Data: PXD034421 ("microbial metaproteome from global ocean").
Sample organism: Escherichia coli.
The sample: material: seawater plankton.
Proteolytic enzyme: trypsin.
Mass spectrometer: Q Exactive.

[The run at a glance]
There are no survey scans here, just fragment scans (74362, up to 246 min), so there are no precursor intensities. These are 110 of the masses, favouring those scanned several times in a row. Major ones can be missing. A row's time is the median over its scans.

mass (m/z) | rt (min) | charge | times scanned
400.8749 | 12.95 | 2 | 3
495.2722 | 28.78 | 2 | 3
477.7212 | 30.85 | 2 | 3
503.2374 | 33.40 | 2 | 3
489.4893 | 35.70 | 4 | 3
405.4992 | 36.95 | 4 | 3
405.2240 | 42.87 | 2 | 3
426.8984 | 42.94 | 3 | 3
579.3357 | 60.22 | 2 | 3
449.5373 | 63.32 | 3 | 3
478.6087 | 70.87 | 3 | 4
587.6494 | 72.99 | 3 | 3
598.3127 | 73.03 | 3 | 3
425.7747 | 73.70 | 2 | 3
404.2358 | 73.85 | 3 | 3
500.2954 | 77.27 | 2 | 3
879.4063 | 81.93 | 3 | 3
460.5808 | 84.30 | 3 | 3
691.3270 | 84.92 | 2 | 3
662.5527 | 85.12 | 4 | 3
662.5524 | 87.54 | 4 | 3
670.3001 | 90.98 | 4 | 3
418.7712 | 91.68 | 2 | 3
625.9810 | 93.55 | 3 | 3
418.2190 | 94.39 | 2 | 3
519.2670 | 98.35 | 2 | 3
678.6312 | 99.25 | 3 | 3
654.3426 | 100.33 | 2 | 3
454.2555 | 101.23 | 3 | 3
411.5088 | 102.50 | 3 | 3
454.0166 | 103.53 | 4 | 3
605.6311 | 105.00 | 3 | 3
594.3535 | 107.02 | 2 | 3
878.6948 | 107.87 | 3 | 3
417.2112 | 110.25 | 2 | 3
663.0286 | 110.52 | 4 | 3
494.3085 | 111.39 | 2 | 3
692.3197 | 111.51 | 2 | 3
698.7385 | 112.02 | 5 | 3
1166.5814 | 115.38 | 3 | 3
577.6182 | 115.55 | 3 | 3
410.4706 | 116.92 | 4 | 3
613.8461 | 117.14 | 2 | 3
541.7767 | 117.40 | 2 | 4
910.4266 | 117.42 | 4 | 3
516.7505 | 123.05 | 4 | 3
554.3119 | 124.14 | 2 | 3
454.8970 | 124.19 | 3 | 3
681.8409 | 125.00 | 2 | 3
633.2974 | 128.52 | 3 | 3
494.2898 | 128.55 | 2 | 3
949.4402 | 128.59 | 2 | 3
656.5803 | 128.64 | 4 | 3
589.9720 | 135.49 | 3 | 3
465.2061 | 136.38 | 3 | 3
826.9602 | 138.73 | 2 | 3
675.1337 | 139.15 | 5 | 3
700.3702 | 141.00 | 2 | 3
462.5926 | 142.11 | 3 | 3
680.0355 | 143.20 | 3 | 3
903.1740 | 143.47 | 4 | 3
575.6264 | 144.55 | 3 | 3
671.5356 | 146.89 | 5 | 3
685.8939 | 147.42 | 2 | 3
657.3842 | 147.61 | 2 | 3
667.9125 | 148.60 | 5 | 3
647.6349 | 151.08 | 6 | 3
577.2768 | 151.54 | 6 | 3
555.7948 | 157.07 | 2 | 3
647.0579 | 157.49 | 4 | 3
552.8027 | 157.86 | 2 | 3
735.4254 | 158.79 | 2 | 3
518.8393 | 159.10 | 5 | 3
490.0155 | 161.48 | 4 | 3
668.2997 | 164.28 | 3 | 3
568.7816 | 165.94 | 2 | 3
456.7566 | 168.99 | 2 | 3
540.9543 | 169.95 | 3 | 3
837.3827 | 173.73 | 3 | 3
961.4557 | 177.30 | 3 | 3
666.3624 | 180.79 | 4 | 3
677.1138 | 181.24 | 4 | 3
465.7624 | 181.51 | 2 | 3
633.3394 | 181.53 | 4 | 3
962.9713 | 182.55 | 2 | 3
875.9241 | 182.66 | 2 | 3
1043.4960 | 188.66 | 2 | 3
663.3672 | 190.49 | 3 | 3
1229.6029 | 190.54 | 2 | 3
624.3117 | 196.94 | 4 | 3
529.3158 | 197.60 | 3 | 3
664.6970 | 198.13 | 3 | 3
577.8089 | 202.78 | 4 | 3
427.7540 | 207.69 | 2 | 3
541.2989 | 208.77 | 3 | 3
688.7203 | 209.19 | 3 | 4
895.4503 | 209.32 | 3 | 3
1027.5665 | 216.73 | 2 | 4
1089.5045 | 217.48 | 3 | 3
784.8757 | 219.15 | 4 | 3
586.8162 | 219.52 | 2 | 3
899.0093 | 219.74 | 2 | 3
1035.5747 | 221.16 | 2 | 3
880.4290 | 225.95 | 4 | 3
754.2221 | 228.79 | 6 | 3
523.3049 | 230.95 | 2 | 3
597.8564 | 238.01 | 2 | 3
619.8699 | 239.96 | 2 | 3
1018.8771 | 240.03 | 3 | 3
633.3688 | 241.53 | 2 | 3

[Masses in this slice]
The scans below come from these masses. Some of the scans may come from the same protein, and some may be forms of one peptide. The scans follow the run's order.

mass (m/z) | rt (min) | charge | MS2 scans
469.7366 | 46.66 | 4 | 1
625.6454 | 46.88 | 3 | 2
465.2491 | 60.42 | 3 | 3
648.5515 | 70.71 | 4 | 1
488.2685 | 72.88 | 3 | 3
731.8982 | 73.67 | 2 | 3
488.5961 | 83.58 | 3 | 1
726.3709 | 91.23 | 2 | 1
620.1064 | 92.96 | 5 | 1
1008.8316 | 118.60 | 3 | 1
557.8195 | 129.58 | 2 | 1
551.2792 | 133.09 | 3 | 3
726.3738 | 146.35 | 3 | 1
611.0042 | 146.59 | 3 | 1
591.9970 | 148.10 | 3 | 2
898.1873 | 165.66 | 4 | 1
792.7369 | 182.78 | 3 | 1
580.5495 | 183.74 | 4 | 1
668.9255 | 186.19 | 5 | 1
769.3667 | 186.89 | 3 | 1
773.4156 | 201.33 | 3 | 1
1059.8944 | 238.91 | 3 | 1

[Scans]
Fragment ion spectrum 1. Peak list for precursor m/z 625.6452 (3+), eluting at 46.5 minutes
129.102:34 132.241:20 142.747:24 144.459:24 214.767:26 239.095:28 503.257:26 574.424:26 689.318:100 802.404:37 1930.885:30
What it could be: {"KQC[+57.0215]KNVQDAIADAEQR via the M+1 peak": "60%"}
Peak labels: y4 (503.257), y6 (689.318), y7 (802.404)

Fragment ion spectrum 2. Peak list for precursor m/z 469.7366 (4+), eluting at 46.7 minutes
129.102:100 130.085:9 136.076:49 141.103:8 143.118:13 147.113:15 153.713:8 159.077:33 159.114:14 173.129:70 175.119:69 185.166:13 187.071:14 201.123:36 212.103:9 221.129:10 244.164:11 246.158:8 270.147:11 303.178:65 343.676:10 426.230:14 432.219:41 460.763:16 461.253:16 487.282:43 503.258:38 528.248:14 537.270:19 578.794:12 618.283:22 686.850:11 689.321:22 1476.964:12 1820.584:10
What it could be: {"KQC[+57.0215]KNVQDAIADAEQR via the M+2 peak": "90%"}
Peak labels: y1 (175.119), y2 (303.178), y3 (432.219), y4 (503.258), b9-NH3²⁺ (528.248), y5 (618.283), y6 (689.321)

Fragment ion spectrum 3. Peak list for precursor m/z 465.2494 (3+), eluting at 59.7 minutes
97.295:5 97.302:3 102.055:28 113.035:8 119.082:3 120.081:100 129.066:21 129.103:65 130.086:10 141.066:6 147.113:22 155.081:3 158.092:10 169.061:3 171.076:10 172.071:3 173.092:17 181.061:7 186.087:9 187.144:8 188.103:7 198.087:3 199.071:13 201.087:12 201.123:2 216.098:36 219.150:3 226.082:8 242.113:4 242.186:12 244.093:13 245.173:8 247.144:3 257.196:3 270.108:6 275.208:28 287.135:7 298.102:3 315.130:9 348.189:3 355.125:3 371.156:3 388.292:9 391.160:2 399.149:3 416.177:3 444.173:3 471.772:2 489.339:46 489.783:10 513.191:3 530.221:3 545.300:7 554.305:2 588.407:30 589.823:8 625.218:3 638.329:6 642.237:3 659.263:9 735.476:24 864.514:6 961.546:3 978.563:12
What it could be: {"TNAENEFVTIKK": "99%"}
Peak labels: E immonium (102.055), F immonium (120.081), y1-H2O (129.103), y1-NH3 (130.086), y1 (147.113), int NA-CO (158.092), int AE-CO (173.092), int NA (186.087), a2 (188.103), b2-H2O (198.087), b2-NH3 (199.071), int AE (201.087), int VT (201.123), b2 (216.098), int FV-CO (219.150), int EN-H2O (226.082), int IK (242.186), int EN (244.093), y4²⁺ (245.173), int FV (247.144), y2-H2O (257.196), b3-NH3 (270.108), y2 (275.208), b3 (287.135), int NAE (315.130), int FVT (348.189), y3 (388.292), int NEF (391.160), b4-NH3 (399.149), b4 (416.177), int AENE (444.173), y4 (489.339), y8²⁺ (489.783), b5-NH3 (513.191), b5 (530.221), y9-H2O²⁺ (545.300), y9²⁺ (554.305), y5 (588.407), y10²⁺ (589.823), y11-NH3²⁺ (638.329), b6-NH3 (642.237), b6 (659.263), y6 (735.476), y7 (864.514), y8 (978.563)

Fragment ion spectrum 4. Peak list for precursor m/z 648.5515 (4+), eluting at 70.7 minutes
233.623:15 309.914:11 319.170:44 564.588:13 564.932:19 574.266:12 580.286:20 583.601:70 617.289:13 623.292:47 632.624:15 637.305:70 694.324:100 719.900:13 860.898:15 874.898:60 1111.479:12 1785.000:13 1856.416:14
What it could be: {"RSTSSFSC[+57.0215]LSRHGGGGGGFGGGGFGSR via the M+2 peak": "90%"}
Peak labels: y4²⁺ (233.623), y3 (319.170), b17³⁺ (564.588), y6 (580.286), b18³⁺ (583.601), b19³⁺ (632.624), y7 (637.305), y8 (694.324), b18²⁺ (874.898)

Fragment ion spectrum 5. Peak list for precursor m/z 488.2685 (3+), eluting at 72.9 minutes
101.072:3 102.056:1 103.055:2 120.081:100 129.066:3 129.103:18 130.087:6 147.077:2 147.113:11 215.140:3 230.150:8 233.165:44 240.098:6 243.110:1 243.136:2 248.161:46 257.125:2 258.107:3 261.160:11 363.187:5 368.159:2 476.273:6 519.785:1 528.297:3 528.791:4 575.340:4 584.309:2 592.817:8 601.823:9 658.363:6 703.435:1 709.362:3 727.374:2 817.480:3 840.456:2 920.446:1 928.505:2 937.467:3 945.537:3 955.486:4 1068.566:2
What it could be: {"FLEQQNKVLDTK": "99%"}
Peak labels: Q immonium (101.072), E immonium (102.056), F immonium (120.081), y1-H2O (129.103), y1-NH3 (130.087), y1 (147.113), int LE-CO (215.140), y2-H2O (230.150), a2 (233.165), int EQ-H2O (240.098), int QN (243.110), int LE (243.136), y2 (248.161), int QQ (257.125), int EQ (258.107), b2 (261.160), y3 (363.187), y4 (476.273), y9-H2O²⁺ (528.297), y9-NH3²⁺ (528.791), y5 (575.340), y10-H2O²⁺ (592.817), y10²⁺ (601.823), y11²⁺ (658.363), y6 (703.435), y7 (817.480), y8-NH3 (928.505), y8 (945.537)

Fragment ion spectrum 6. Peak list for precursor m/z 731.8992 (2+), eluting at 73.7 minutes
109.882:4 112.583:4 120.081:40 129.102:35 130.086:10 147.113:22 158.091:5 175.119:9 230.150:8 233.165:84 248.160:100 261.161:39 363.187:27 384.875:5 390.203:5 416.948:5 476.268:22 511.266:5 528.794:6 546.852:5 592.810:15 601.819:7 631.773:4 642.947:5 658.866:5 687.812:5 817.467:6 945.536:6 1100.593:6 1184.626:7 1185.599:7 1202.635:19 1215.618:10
The same neutral mass as scan 5, at another charge. The peaks in common include scan 5's b2, y1, y2, y3, y4, y7, y8 and y10²⁺.
What it could be: {"FLEQQNKVLDTK": "99%"}
Peak labels: F immonium (120.081), y1-H2O (129.102), y1-NH3 (130.086), y1 (147.113), y2-H2O (230.150), a2 (233.165), y2 (248.160), b2 (261.161), y3 (363.187), b3 (390.203), y4 (476.268), y9-NH3²⁺ (528.794), y10-H2O²⁺ (592.810), y10²⁺ (601.819), y7 (817.467), y8 (945.536), b9 (1100.593), y10-H2O (1184.626), y10-NH3 (1185.599), y10 (1202.635), b10 (1215.618)

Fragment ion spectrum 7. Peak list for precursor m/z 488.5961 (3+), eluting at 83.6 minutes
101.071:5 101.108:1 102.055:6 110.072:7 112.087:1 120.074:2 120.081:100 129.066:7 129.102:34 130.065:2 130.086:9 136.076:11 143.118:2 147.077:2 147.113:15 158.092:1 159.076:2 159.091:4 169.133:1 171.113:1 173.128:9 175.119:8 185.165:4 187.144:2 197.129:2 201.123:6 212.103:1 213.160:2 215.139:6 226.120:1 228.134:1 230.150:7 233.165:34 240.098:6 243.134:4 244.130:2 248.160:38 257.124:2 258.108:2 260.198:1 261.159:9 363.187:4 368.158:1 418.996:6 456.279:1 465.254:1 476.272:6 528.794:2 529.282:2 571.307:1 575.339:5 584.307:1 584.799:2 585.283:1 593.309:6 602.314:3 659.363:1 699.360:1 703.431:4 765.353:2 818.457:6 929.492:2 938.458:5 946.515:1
Against scan 6, this peptide measures about 0.98 Da heavier. The peaks in common include scan 6's b2, y1, y2, y3 and y4. Shifted by that mass, divided by the ion's charge: that scan's y7 to 818.457, y8 to 946.515, y10²⁺ to 602.314.
What it could be: {"FLEQQN[+0.9840]KVLDTK": "95%"}
Peak labels: Q immonium (101.071), K immonium (101.108), E immonium (102.055), F immonium (120.081), y1-H2O (129.102), y1-NH3 (130.086), y1 (147.113), int VL-CO (185.165), int VL (213.160), int LE-CO (215.139), y2-H2O (230.150), a2 (233.165), int EQ-H2O (240.098), int LE (243.134), int N[+0.9840]K (244.130), y2 (248.160), int QQ (257.124), int EQ (258.108), b2 (261.159), y3 (363.187), int N[+0.9840]KVL (456.279), y8-NH3²⁺ (465.254), y4 (476.272), y9-NH3²⁺ (529.282), y5 (575.339), y10-H2O²⁺ (593.309), y10²⁺ (602.314), y6 (703.431), y7 (818.457), y8-NH3 (929.492), y8 (946.515)

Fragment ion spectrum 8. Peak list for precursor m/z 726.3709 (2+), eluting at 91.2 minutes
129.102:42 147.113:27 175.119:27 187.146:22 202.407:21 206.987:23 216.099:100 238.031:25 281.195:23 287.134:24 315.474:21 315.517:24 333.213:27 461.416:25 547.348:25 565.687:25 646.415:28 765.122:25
Against scan 3, the neutral mass is about 58.00 Da heavier. The peaks in common include scan 3's b2, b3 and y1. Shifted by that mass: scan 3's y2 to 333.213, y4 to 547.348, y5 to 646.415.
What it could be: {"TNAENEFVTIK[+58.0055]K": "75%"}
Peak labels: y1-H2O (129.102), y1 (147.113), b2 (216.099), b3 (287.134), y2 (333.213), y4 (547.348), y5 (646.415)

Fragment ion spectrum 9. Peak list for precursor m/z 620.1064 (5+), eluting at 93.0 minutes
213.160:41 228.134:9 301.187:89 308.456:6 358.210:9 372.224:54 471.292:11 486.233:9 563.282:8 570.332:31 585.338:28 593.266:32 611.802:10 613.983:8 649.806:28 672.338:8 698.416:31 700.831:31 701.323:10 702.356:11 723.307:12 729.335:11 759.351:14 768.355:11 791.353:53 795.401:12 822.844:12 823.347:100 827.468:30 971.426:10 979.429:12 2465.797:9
What it could be: {"KNHK[+57.0215]EEM[+15.9949]SQLTGQNSGDVNVEINVAPGK": "10%", "K[+57.0215]NHKEEM[+15.9949]SQLTGQNSGDVNVEINVAPGK": "10%", "[+57.0215]-KNHKEEM[+15.9949]SQLTGQNSGDVNVEINVAPGK": "5%"}
Same sequence; the site is what is uncertain.
Peak labels (first sequence): int IN (228.134), y3 (301.187), y4 (372.224), y5 (471.292), b12³⁺ (486.233), y11²⁺ (570.332), y6 (585.338), b9²⁺ (593.266), b10²⁺ (649.806), y7 (698.416), y8 (827.468), b17²⁺ (979.429)

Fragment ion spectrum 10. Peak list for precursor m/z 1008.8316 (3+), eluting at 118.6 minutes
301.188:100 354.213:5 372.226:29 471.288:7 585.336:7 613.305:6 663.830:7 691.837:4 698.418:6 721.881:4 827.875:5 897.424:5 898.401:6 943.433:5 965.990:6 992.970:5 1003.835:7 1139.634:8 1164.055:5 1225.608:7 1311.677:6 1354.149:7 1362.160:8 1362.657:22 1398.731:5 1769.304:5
What it could be: {"KNHKEEMSQLTGQNSGDVNVEINVAPGK via the M+1 peak": "35%", "KNHKEEMSQLTGQN[+0.9840]SGDVNVEINVAPGK": "35%", "KNHKEEMSQLTGQ[+0.9840]NSGDVNVEINVAPGK": "20%"}
Peak labels (first sequence): y3 (301.188), y4-H2O (354.213), y4 (372.226), y5 (471.288), y6 (585.336), b10²⁺ (613.305), b11²⁺ (663.830), y7 (698.418), b7 (897.424), y11 (1139.634), b10 (1225.608), y13 (1311.677), b25²⁺ (1362.160), b25²⁺ isotope (1362.657), y14 (1398.731)

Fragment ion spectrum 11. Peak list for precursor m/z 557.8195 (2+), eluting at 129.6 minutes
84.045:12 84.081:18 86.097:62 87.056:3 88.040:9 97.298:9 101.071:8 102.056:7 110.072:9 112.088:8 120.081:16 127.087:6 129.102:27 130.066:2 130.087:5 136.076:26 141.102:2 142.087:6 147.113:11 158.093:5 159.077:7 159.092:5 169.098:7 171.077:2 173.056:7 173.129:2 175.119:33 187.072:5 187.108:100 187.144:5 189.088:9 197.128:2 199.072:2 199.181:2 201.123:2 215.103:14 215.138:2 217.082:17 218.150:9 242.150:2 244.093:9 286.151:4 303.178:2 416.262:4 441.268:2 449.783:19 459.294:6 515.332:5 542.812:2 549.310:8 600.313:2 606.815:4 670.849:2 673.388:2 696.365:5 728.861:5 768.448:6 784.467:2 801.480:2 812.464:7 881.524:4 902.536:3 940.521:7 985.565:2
What it could be: {"SELNRVIQR": "99%"}
Peak labels: E-H2O immonium (84.045), L/I immonium (86.097), N immonium (87.056), Q immonium (101.071), E immonium (102.056), R-NH3 immonium (112.088), y1-NH3 (158.093), y1 (175.119), a2 (189.088), b2-H2O (199.072), b2 (217.082), y2-NH3 (286.151), y2 (303.178), y3 (416.262), y7-NH3²⁺ (441.268), y7²⁺ (449.783), y4 (515.332), prec-NH3²⁺ (549.310), b5 (600.313), y6-NH3 (768.448), a7 (784.467), b7 (812.464), y7-NH3 (881.524), b8 (940.521)

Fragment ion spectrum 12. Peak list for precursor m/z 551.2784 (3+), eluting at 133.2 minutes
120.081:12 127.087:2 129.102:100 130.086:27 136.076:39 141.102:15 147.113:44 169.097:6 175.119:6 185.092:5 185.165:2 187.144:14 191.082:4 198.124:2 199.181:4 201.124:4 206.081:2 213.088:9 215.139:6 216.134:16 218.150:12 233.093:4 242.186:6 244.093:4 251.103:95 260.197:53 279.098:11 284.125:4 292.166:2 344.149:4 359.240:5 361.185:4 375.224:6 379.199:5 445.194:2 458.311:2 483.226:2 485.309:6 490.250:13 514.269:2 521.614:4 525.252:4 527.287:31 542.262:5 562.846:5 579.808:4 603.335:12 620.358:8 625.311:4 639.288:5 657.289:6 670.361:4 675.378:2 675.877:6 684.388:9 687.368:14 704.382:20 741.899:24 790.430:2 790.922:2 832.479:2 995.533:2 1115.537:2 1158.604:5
What it could be: {"DYSKYYKTIDDLK": "99%"}
Peak labels: y1-H2O (129.102), y1-NH3 (130.086), Y immonium (136.076), y1 (147.113), int TI-CO (187.144), int SK-H2O (198.124), int TI (215.139), int SK (216.134), y2-H2O (242.186), a2 (251.103), y2 (260.197), b2 (279.098), int KY (292.166), int YSK-H2O (361.185), y3 (375.224), int YSK (379.199), int TIDD (445.194), y4 (490.250), b8²⁺ (525.252), int YSKY (542.262), y9²⁺ (579.808), y5 (603.335), b5 (657.289), y11²⁺ (687.368), y6 (704.382), y7 (832.479), y8 (995.533), y9 (1158.604)

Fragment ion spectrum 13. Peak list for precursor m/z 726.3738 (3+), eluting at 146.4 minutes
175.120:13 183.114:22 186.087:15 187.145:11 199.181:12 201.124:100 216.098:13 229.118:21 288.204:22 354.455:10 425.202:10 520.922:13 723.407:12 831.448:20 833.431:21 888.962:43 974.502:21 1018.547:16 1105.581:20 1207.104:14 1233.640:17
What it could be: unidentified

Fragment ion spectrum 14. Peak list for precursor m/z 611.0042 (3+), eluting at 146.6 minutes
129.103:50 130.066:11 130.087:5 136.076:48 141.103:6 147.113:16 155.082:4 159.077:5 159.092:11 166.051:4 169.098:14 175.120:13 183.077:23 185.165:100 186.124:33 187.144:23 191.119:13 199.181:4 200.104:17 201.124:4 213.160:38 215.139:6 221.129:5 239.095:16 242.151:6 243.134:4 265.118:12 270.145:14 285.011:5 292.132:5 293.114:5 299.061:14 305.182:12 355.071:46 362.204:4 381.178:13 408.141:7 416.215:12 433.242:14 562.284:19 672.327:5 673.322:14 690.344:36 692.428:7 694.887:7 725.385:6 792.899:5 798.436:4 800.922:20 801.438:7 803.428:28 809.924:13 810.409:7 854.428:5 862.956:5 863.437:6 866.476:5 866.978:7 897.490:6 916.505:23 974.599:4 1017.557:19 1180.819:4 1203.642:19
What it could be: {"VLETK[+57.0215]WTLLQEQGTK": "85%"}
Peak labels: y1-H2O (129.103), y1-NH3 (130.087), y1 (147.113), int GT (159.077), W immonium (159.092), a2 (185.165), int TL-CO (187.144), b2 (213.160), int TL (215.139), int LQ (242.151), int LE (243.134), y3 (305.182), y4-NH3 (416.215), y4 (433.242), y5 (562.284), y6-H2O (672.327), y6-NH3 (673.322), y6 (690.344), y11²⁺ (694.887), y13-H2O²⁺ (800.922), y7 (803.428), y13²⁺ (809.924), y14²⁺ (866.476), y14²⁺ isotope (866.978), b7-H2O (897.490), y8 (916.505), y9 (1017.557), y10 (1203.642)

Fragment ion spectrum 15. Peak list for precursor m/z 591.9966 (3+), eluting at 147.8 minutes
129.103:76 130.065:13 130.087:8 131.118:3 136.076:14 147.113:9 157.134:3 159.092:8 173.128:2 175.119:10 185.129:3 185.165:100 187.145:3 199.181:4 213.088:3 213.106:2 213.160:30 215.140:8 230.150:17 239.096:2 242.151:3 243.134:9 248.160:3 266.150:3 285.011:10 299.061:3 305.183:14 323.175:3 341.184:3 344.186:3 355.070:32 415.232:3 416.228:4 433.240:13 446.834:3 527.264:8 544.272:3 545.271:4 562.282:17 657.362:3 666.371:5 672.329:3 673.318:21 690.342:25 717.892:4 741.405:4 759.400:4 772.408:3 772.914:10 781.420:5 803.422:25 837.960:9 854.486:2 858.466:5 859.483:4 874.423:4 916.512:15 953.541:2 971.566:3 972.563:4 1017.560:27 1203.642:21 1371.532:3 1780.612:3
Compared with scan 14, the neutral mass is about 57.02 Da lighter. Shared peaks include that scan's y3, y4, y5, y6, y7, y8, y9 and y10. Moved by the same mass, divided by the ion's charge: scan 14's y11²⁺ to 666.371, y13²⁺ to 781.420, y14²⁺ to 837.960.
What it could be: {"VLETKWTLLQEQGTK": "99%"}
Peak labels: y1-H2O (129.103), y1-NH3 (130.087), y1 (147.113), W immonium (159.092), a2 (185.165), int TL-CO (187.145), b2 (213.160), int TL (215.140), y2-H2O (230.150), int LQ (242.151), int LE (243.134), y2 (248.160), y3 (305.183), y4-H2O (415.232), int TKW (416.228), y4 (433.240), y5-H2O (544.272), int ETKW (545.271), y5 (562.282), y11-H2O²⁺ (657.362), y11²⁺ (666.371), y6-H2O (672.329), y6-NH3 (673.318), y6 (690.342), y13-H2O²⁺ (772.408), y13-NH3²⁺ (772.914), y13²⁺ (781.420), y7 (803.422), y14²⁺ (837.960), b7 (858.466), y8 (916.512), b8-H2O (953.541), b8 (971.566), y9 (1017.560), y10 (1203.642)

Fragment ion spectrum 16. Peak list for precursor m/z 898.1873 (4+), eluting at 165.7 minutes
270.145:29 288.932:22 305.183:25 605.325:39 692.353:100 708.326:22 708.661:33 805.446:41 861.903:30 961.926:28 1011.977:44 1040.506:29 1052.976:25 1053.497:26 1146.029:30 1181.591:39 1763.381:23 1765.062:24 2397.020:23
What it could be: {"KLLEGEEC[+57.0215]RM[+15.9949]SGDLSSNVTVSVTSSTISSNVASK via the M+1 peak": "15%", "KLLEGEEC[+57.0215]RM[+15.9949]SGDLSSN[+0.9840]VTVSVTSSTISSNVASK": "10%", "KLLEGEEC[+57.0215]R[+0.9840]M[+15.9949]SGDLSSNVTVSVTSSTISSNVASK": "5%"}
Peak labels (first sequence): y3 (305.183), y6 (605.325), y7 (692.353), b19³⁺ (708.326), b19³⁺ isotope (708.661), y8 (805.446), b17²⁺ (961.926), b19-H2O²⁺ (1052.976), b21-H2O²⁺ (1146.029), y12 (1181.591)

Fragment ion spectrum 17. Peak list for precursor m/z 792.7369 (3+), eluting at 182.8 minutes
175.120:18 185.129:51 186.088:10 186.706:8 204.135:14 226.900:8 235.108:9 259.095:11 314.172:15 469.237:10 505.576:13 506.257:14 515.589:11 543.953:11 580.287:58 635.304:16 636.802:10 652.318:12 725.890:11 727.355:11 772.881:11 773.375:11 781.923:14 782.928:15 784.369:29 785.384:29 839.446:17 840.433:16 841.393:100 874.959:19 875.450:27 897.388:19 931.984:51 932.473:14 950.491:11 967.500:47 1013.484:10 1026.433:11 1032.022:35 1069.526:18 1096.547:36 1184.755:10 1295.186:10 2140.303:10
What it could be: {"ALEEANADLEVK[+57.0215]IRDWYQR": "55%", "ALEEANADLE[+57.0215]VKIRDWYQR": "10%", "ALEEANADLEVKIRD[+57.0215]WYQR": "10%"}
Same sequence; the site is what is uncertain.
Peak labels (first sequence): y1 (175.120), b2 (185.129), b3 (314.172), y4-NH3 (635.304), y4 (652.318), y11²⁺ (781.923), y12²⁺ (839.446), y13²⁺ (874.959), y14²⁺ (931.984), y15²⁺ (967.500), y16²⁺ (1032.022), y17²⁺ (1096.547)

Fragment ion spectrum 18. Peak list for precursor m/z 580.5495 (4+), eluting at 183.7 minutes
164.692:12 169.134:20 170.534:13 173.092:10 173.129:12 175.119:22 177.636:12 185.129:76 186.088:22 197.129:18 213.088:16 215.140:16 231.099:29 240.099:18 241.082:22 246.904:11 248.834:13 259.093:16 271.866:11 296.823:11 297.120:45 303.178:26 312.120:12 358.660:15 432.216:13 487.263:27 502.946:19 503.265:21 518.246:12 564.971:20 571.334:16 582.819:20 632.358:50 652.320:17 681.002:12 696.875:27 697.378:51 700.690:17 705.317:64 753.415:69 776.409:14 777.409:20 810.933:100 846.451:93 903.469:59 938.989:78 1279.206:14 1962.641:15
What it could be: {"ALEEANADLEVKIRDWYQR": "99%"}
Peak labels: y1 (175.119), b2 (185.129), int AN (186.088), int EE-CO (231.099), int EE-H2O (241.082), int EE (259.093), y2 (303.178), y8²⁺ (582.819), y9²⁺ (632.358), y4 (652.320), y10²⁺ (696.875), y11²⁺ (753.415), y12²⁺ (810.933), y13²⁺ (846.451), y14²⁺ (903.469), y15²⁺ (938.989)

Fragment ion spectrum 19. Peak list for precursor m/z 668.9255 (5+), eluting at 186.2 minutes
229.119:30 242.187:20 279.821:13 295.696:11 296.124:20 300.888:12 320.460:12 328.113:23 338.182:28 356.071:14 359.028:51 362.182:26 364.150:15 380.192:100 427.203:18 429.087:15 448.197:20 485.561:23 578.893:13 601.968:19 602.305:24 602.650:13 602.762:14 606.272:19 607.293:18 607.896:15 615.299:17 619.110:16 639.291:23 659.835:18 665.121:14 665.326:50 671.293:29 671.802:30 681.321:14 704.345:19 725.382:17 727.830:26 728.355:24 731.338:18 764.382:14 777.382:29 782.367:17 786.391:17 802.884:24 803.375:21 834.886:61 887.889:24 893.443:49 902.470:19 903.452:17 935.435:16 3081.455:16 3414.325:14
What it could be: {"ELHPVLKNPDDPDTVDVIMHM[+15.9949]LDRDHDR via the M+2 peak": "55%", "ELHPVLKNPDDPDTVDVIM[+15.9949]HMLDRDHDR via the M+2 peak": "35%"}
Same sequence; the site is what is uncertain.
Peak labels (first sequence): int PDD (328.113), b3-H2O (362.182), b3 (380.192), y3 (427.203), y11³⁺ (485.561), y10-CH4SO²⁺ (639.291), prec-NH3⁵⁺ (665.121), prec-NH3⁵⁺ isotope (665.326), y10²⁺ (671.293), y11²⁺ (727.830), y12²⁺ (777.382), b14²⁺ (786.391), y13-CH4SO²⁺ (802.884), y13²⁺ (834.886), b16²⁺ (893.443)

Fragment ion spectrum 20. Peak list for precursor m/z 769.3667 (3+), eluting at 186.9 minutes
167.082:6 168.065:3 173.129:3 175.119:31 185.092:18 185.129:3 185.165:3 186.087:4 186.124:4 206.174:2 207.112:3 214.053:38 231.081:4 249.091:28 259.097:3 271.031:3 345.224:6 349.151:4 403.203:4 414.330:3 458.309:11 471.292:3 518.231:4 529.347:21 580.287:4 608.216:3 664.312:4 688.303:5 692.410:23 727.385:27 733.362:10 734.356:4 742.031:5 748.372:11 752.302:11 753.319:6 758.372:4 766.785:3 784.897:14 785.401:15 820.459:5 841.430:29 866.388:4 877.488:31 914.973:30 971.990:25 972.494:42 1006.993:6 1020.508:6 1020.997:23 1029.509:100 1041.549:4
What it could be: {"TM[+15.9949]N[+0.9840]NFLDREQYGQYALAVR": "55%", "TM[+15.9949]NN[+0.9840]FLDREQYGQYALAVR": "35%"}
Same sequence; the site is what is uncertain.
Peak labels (first sequence): y1 (175.119), b2-CH4SO (185.092), int AL (185.129), int GQ (186.087), b2-H2O (231.081), b2 (249.091), y3 (345.224), int QYG (349.151), y4 (458.309), y5 (529.347), y6 (692.410), y12²⁺ (727.385), y13²⁺ (784.897), y13²⁺ isotope (785.401), y7 (820.459), y14²⁺ (841.430), y8 (877.488), y15²⁺ (914.973), y16²⁺ (971.990), y16²⁺ isotope (972.494), y17-H2O²⁺ (1020.508), y17-NH3²⁺ (1020.997), y17²⁺ (1029.509)

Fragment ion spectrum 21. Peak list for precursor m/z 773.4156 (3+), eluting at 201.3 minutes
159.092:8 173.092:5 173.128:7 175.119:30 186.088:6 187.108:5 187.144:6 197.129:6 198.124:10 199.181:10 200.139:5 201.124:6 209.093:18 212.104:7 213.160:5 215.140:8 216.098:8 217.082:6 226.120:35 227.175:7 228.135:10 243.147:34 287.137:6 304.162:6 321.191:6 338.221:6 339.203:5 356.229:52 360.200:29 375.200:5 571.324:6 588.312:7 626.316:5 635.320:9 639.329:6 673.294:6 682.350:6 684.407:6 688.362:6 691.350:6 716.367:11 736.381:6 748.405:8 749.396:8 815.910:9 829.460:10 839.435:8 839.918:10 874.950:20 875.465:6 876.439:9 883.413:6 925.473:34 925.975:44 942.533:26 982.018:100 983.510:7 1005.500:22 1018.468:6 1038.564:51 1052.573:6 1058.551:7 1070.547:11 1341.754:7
What it could be: {"NKILTATVDNANVLLQIDNAR with a sodium ion in place of a proton (+21.982 Da) (unlocalised)": "90%"}
Peak labels: int TA (173.092), int TV-CO (173.128), y1 (175.119), int NA (186.088), int LT-CO (187.144), int LT-H2O (197.129), int IL-CO (199.181), int TV (201.124), int VL (213.160), int LT (215.140), b2-NH3 (226.120), int IL (227.175), b2 (243.147), b3-H2O (338.221), b3-NH3 (339.203), b3 (356.229), y3 (360.200), y5 (588.312), b12²⁺ (639.329), y6 (716.367), y7 (829.460), y15²⁺ (839.435), y16²⁺ (874.950), y17²⁺ (925.473), y17²⁺ isotope (925.975), y8 (942.533), y18²⁺ (982.018), y19²⁺ (1038.564)

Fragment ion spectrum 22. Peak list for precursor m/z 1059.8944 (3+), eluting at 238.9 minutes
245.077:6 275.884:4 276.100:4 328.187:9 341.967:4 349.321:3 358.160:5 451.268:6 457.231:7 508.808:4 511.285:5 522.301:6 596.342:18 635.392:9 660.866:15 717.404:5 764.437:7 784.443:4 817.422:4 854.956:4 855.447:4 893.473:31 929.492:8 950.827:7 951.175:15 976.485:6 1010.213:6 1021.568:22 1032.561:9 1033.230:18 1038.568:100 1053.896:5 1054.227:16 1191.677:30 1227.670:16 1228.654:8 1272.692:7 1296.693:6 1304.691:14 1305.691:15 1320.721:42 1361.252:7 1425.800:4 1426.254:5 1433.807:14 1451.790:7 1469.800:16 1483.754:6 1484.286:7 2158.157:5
What it could be: {"VLDELTLARTDLEM[+15.9949]QIEGLKEELAYLR": "99%"}
Peak labels: int DE (245.077), int M[+15.9949]Q (276.100), b3 (328.187), int LDE (358.160), y3 (451.268), b4 (457.231), y8²⁺ (511.285), y4 (522.301), y10²⁺ (596.342), y5 (635.392), y11²⁺ (660.866), y12²⁺ (717.404), y6 (764.437), b7 (784.443), y14²⁺ (854.956), y7 (893.473), b16²⁺ (929.492), y8 (1021.568), prec-CH4SO³⁺ (1038.568), prec-H2O³⁺ (1053.896), prec-NH3³⁺ (1054.227), y10 (1191.677), b11 (1227.670), y22-CH4SO²⁺ (1272.692), y22²⁺ (1304.691), y11 (1320.721), y23²⁺ (1361.252), y12 (1433.807), b13-H2O (1451.790), b13 (1469.800)

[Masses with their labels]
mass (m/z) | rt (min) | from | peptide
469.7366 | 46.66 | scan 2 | KQC[+57.0215]KNVQDAIADAEQR via the M+2 peak
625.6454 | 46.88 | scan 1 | KQC[+57.0215]KNVQDAIADAEQR via the M+1 peak (uncertain)
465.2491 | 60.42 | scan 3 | TNAENEFVTIKK
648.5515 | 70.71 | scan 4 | RSTSSFSC[+57.0215]LSRHGGGGGGFGGGGFGSR via the M+2 peak
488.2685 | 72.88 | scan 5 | FLEQQNKVLDTK
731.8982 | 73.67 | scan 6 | FLEQQNKVLDTK
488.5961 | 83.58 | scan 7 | FLEQQN[+0.9840]KVLDTK
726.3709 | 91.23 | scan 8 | TNAENEFVTIK[+58.0055]K (uncertain)
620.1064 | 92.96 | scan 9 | KNHK[+57.0215]EEM[+15.9949]SQLTGQNSGDVNVEINVAPGK (only a guess)
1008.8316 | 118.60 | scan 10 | KNHKEEMSQLTGQNSGDVNVEINVAPGK via the M+1 peak (modification uncertain)
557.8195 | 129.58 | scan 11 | SELNRVIQR
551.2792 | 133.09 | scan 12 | DYSKYYKTIDDLK
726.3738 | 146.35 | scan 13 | not assigned
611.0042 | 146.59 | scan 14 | VLETK[+57.0215]WTLLQEQGTK
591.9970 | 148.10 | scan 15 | VLETKWTLLQEQGTK
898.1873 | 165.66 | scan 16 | KLLEGEEC[+57.0215]RM[+15.9949]SGDLSSNVTVSVTSSTISSNVASK via the M+1 peak (only a guess)
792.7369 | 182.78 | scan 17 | ALEEANADLEVK[+57.0215]IRDWYQR (uncertain)
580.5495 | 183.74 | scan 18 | ALEEANADLEVKIRDWYQR
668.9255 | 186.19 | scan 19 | ELHPVLKNPDDPDTVDVIMHM[+15.9949]LDRDHDR via the M+2 peak (site uncertain)
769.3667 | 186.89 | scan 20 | TM[+15.9949]N[+0.9840]NFLDREQYGQYALAVR (site uncertain)
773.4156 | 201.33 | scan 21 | NKILTATVDNANVLLQIDNAR with a sodium ion in place of a proton (+21.982 Da) (unlocalised)
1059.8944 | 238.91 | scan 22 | VLDELTLARTDLEM[+15.9949]QIEGLKEELAYLR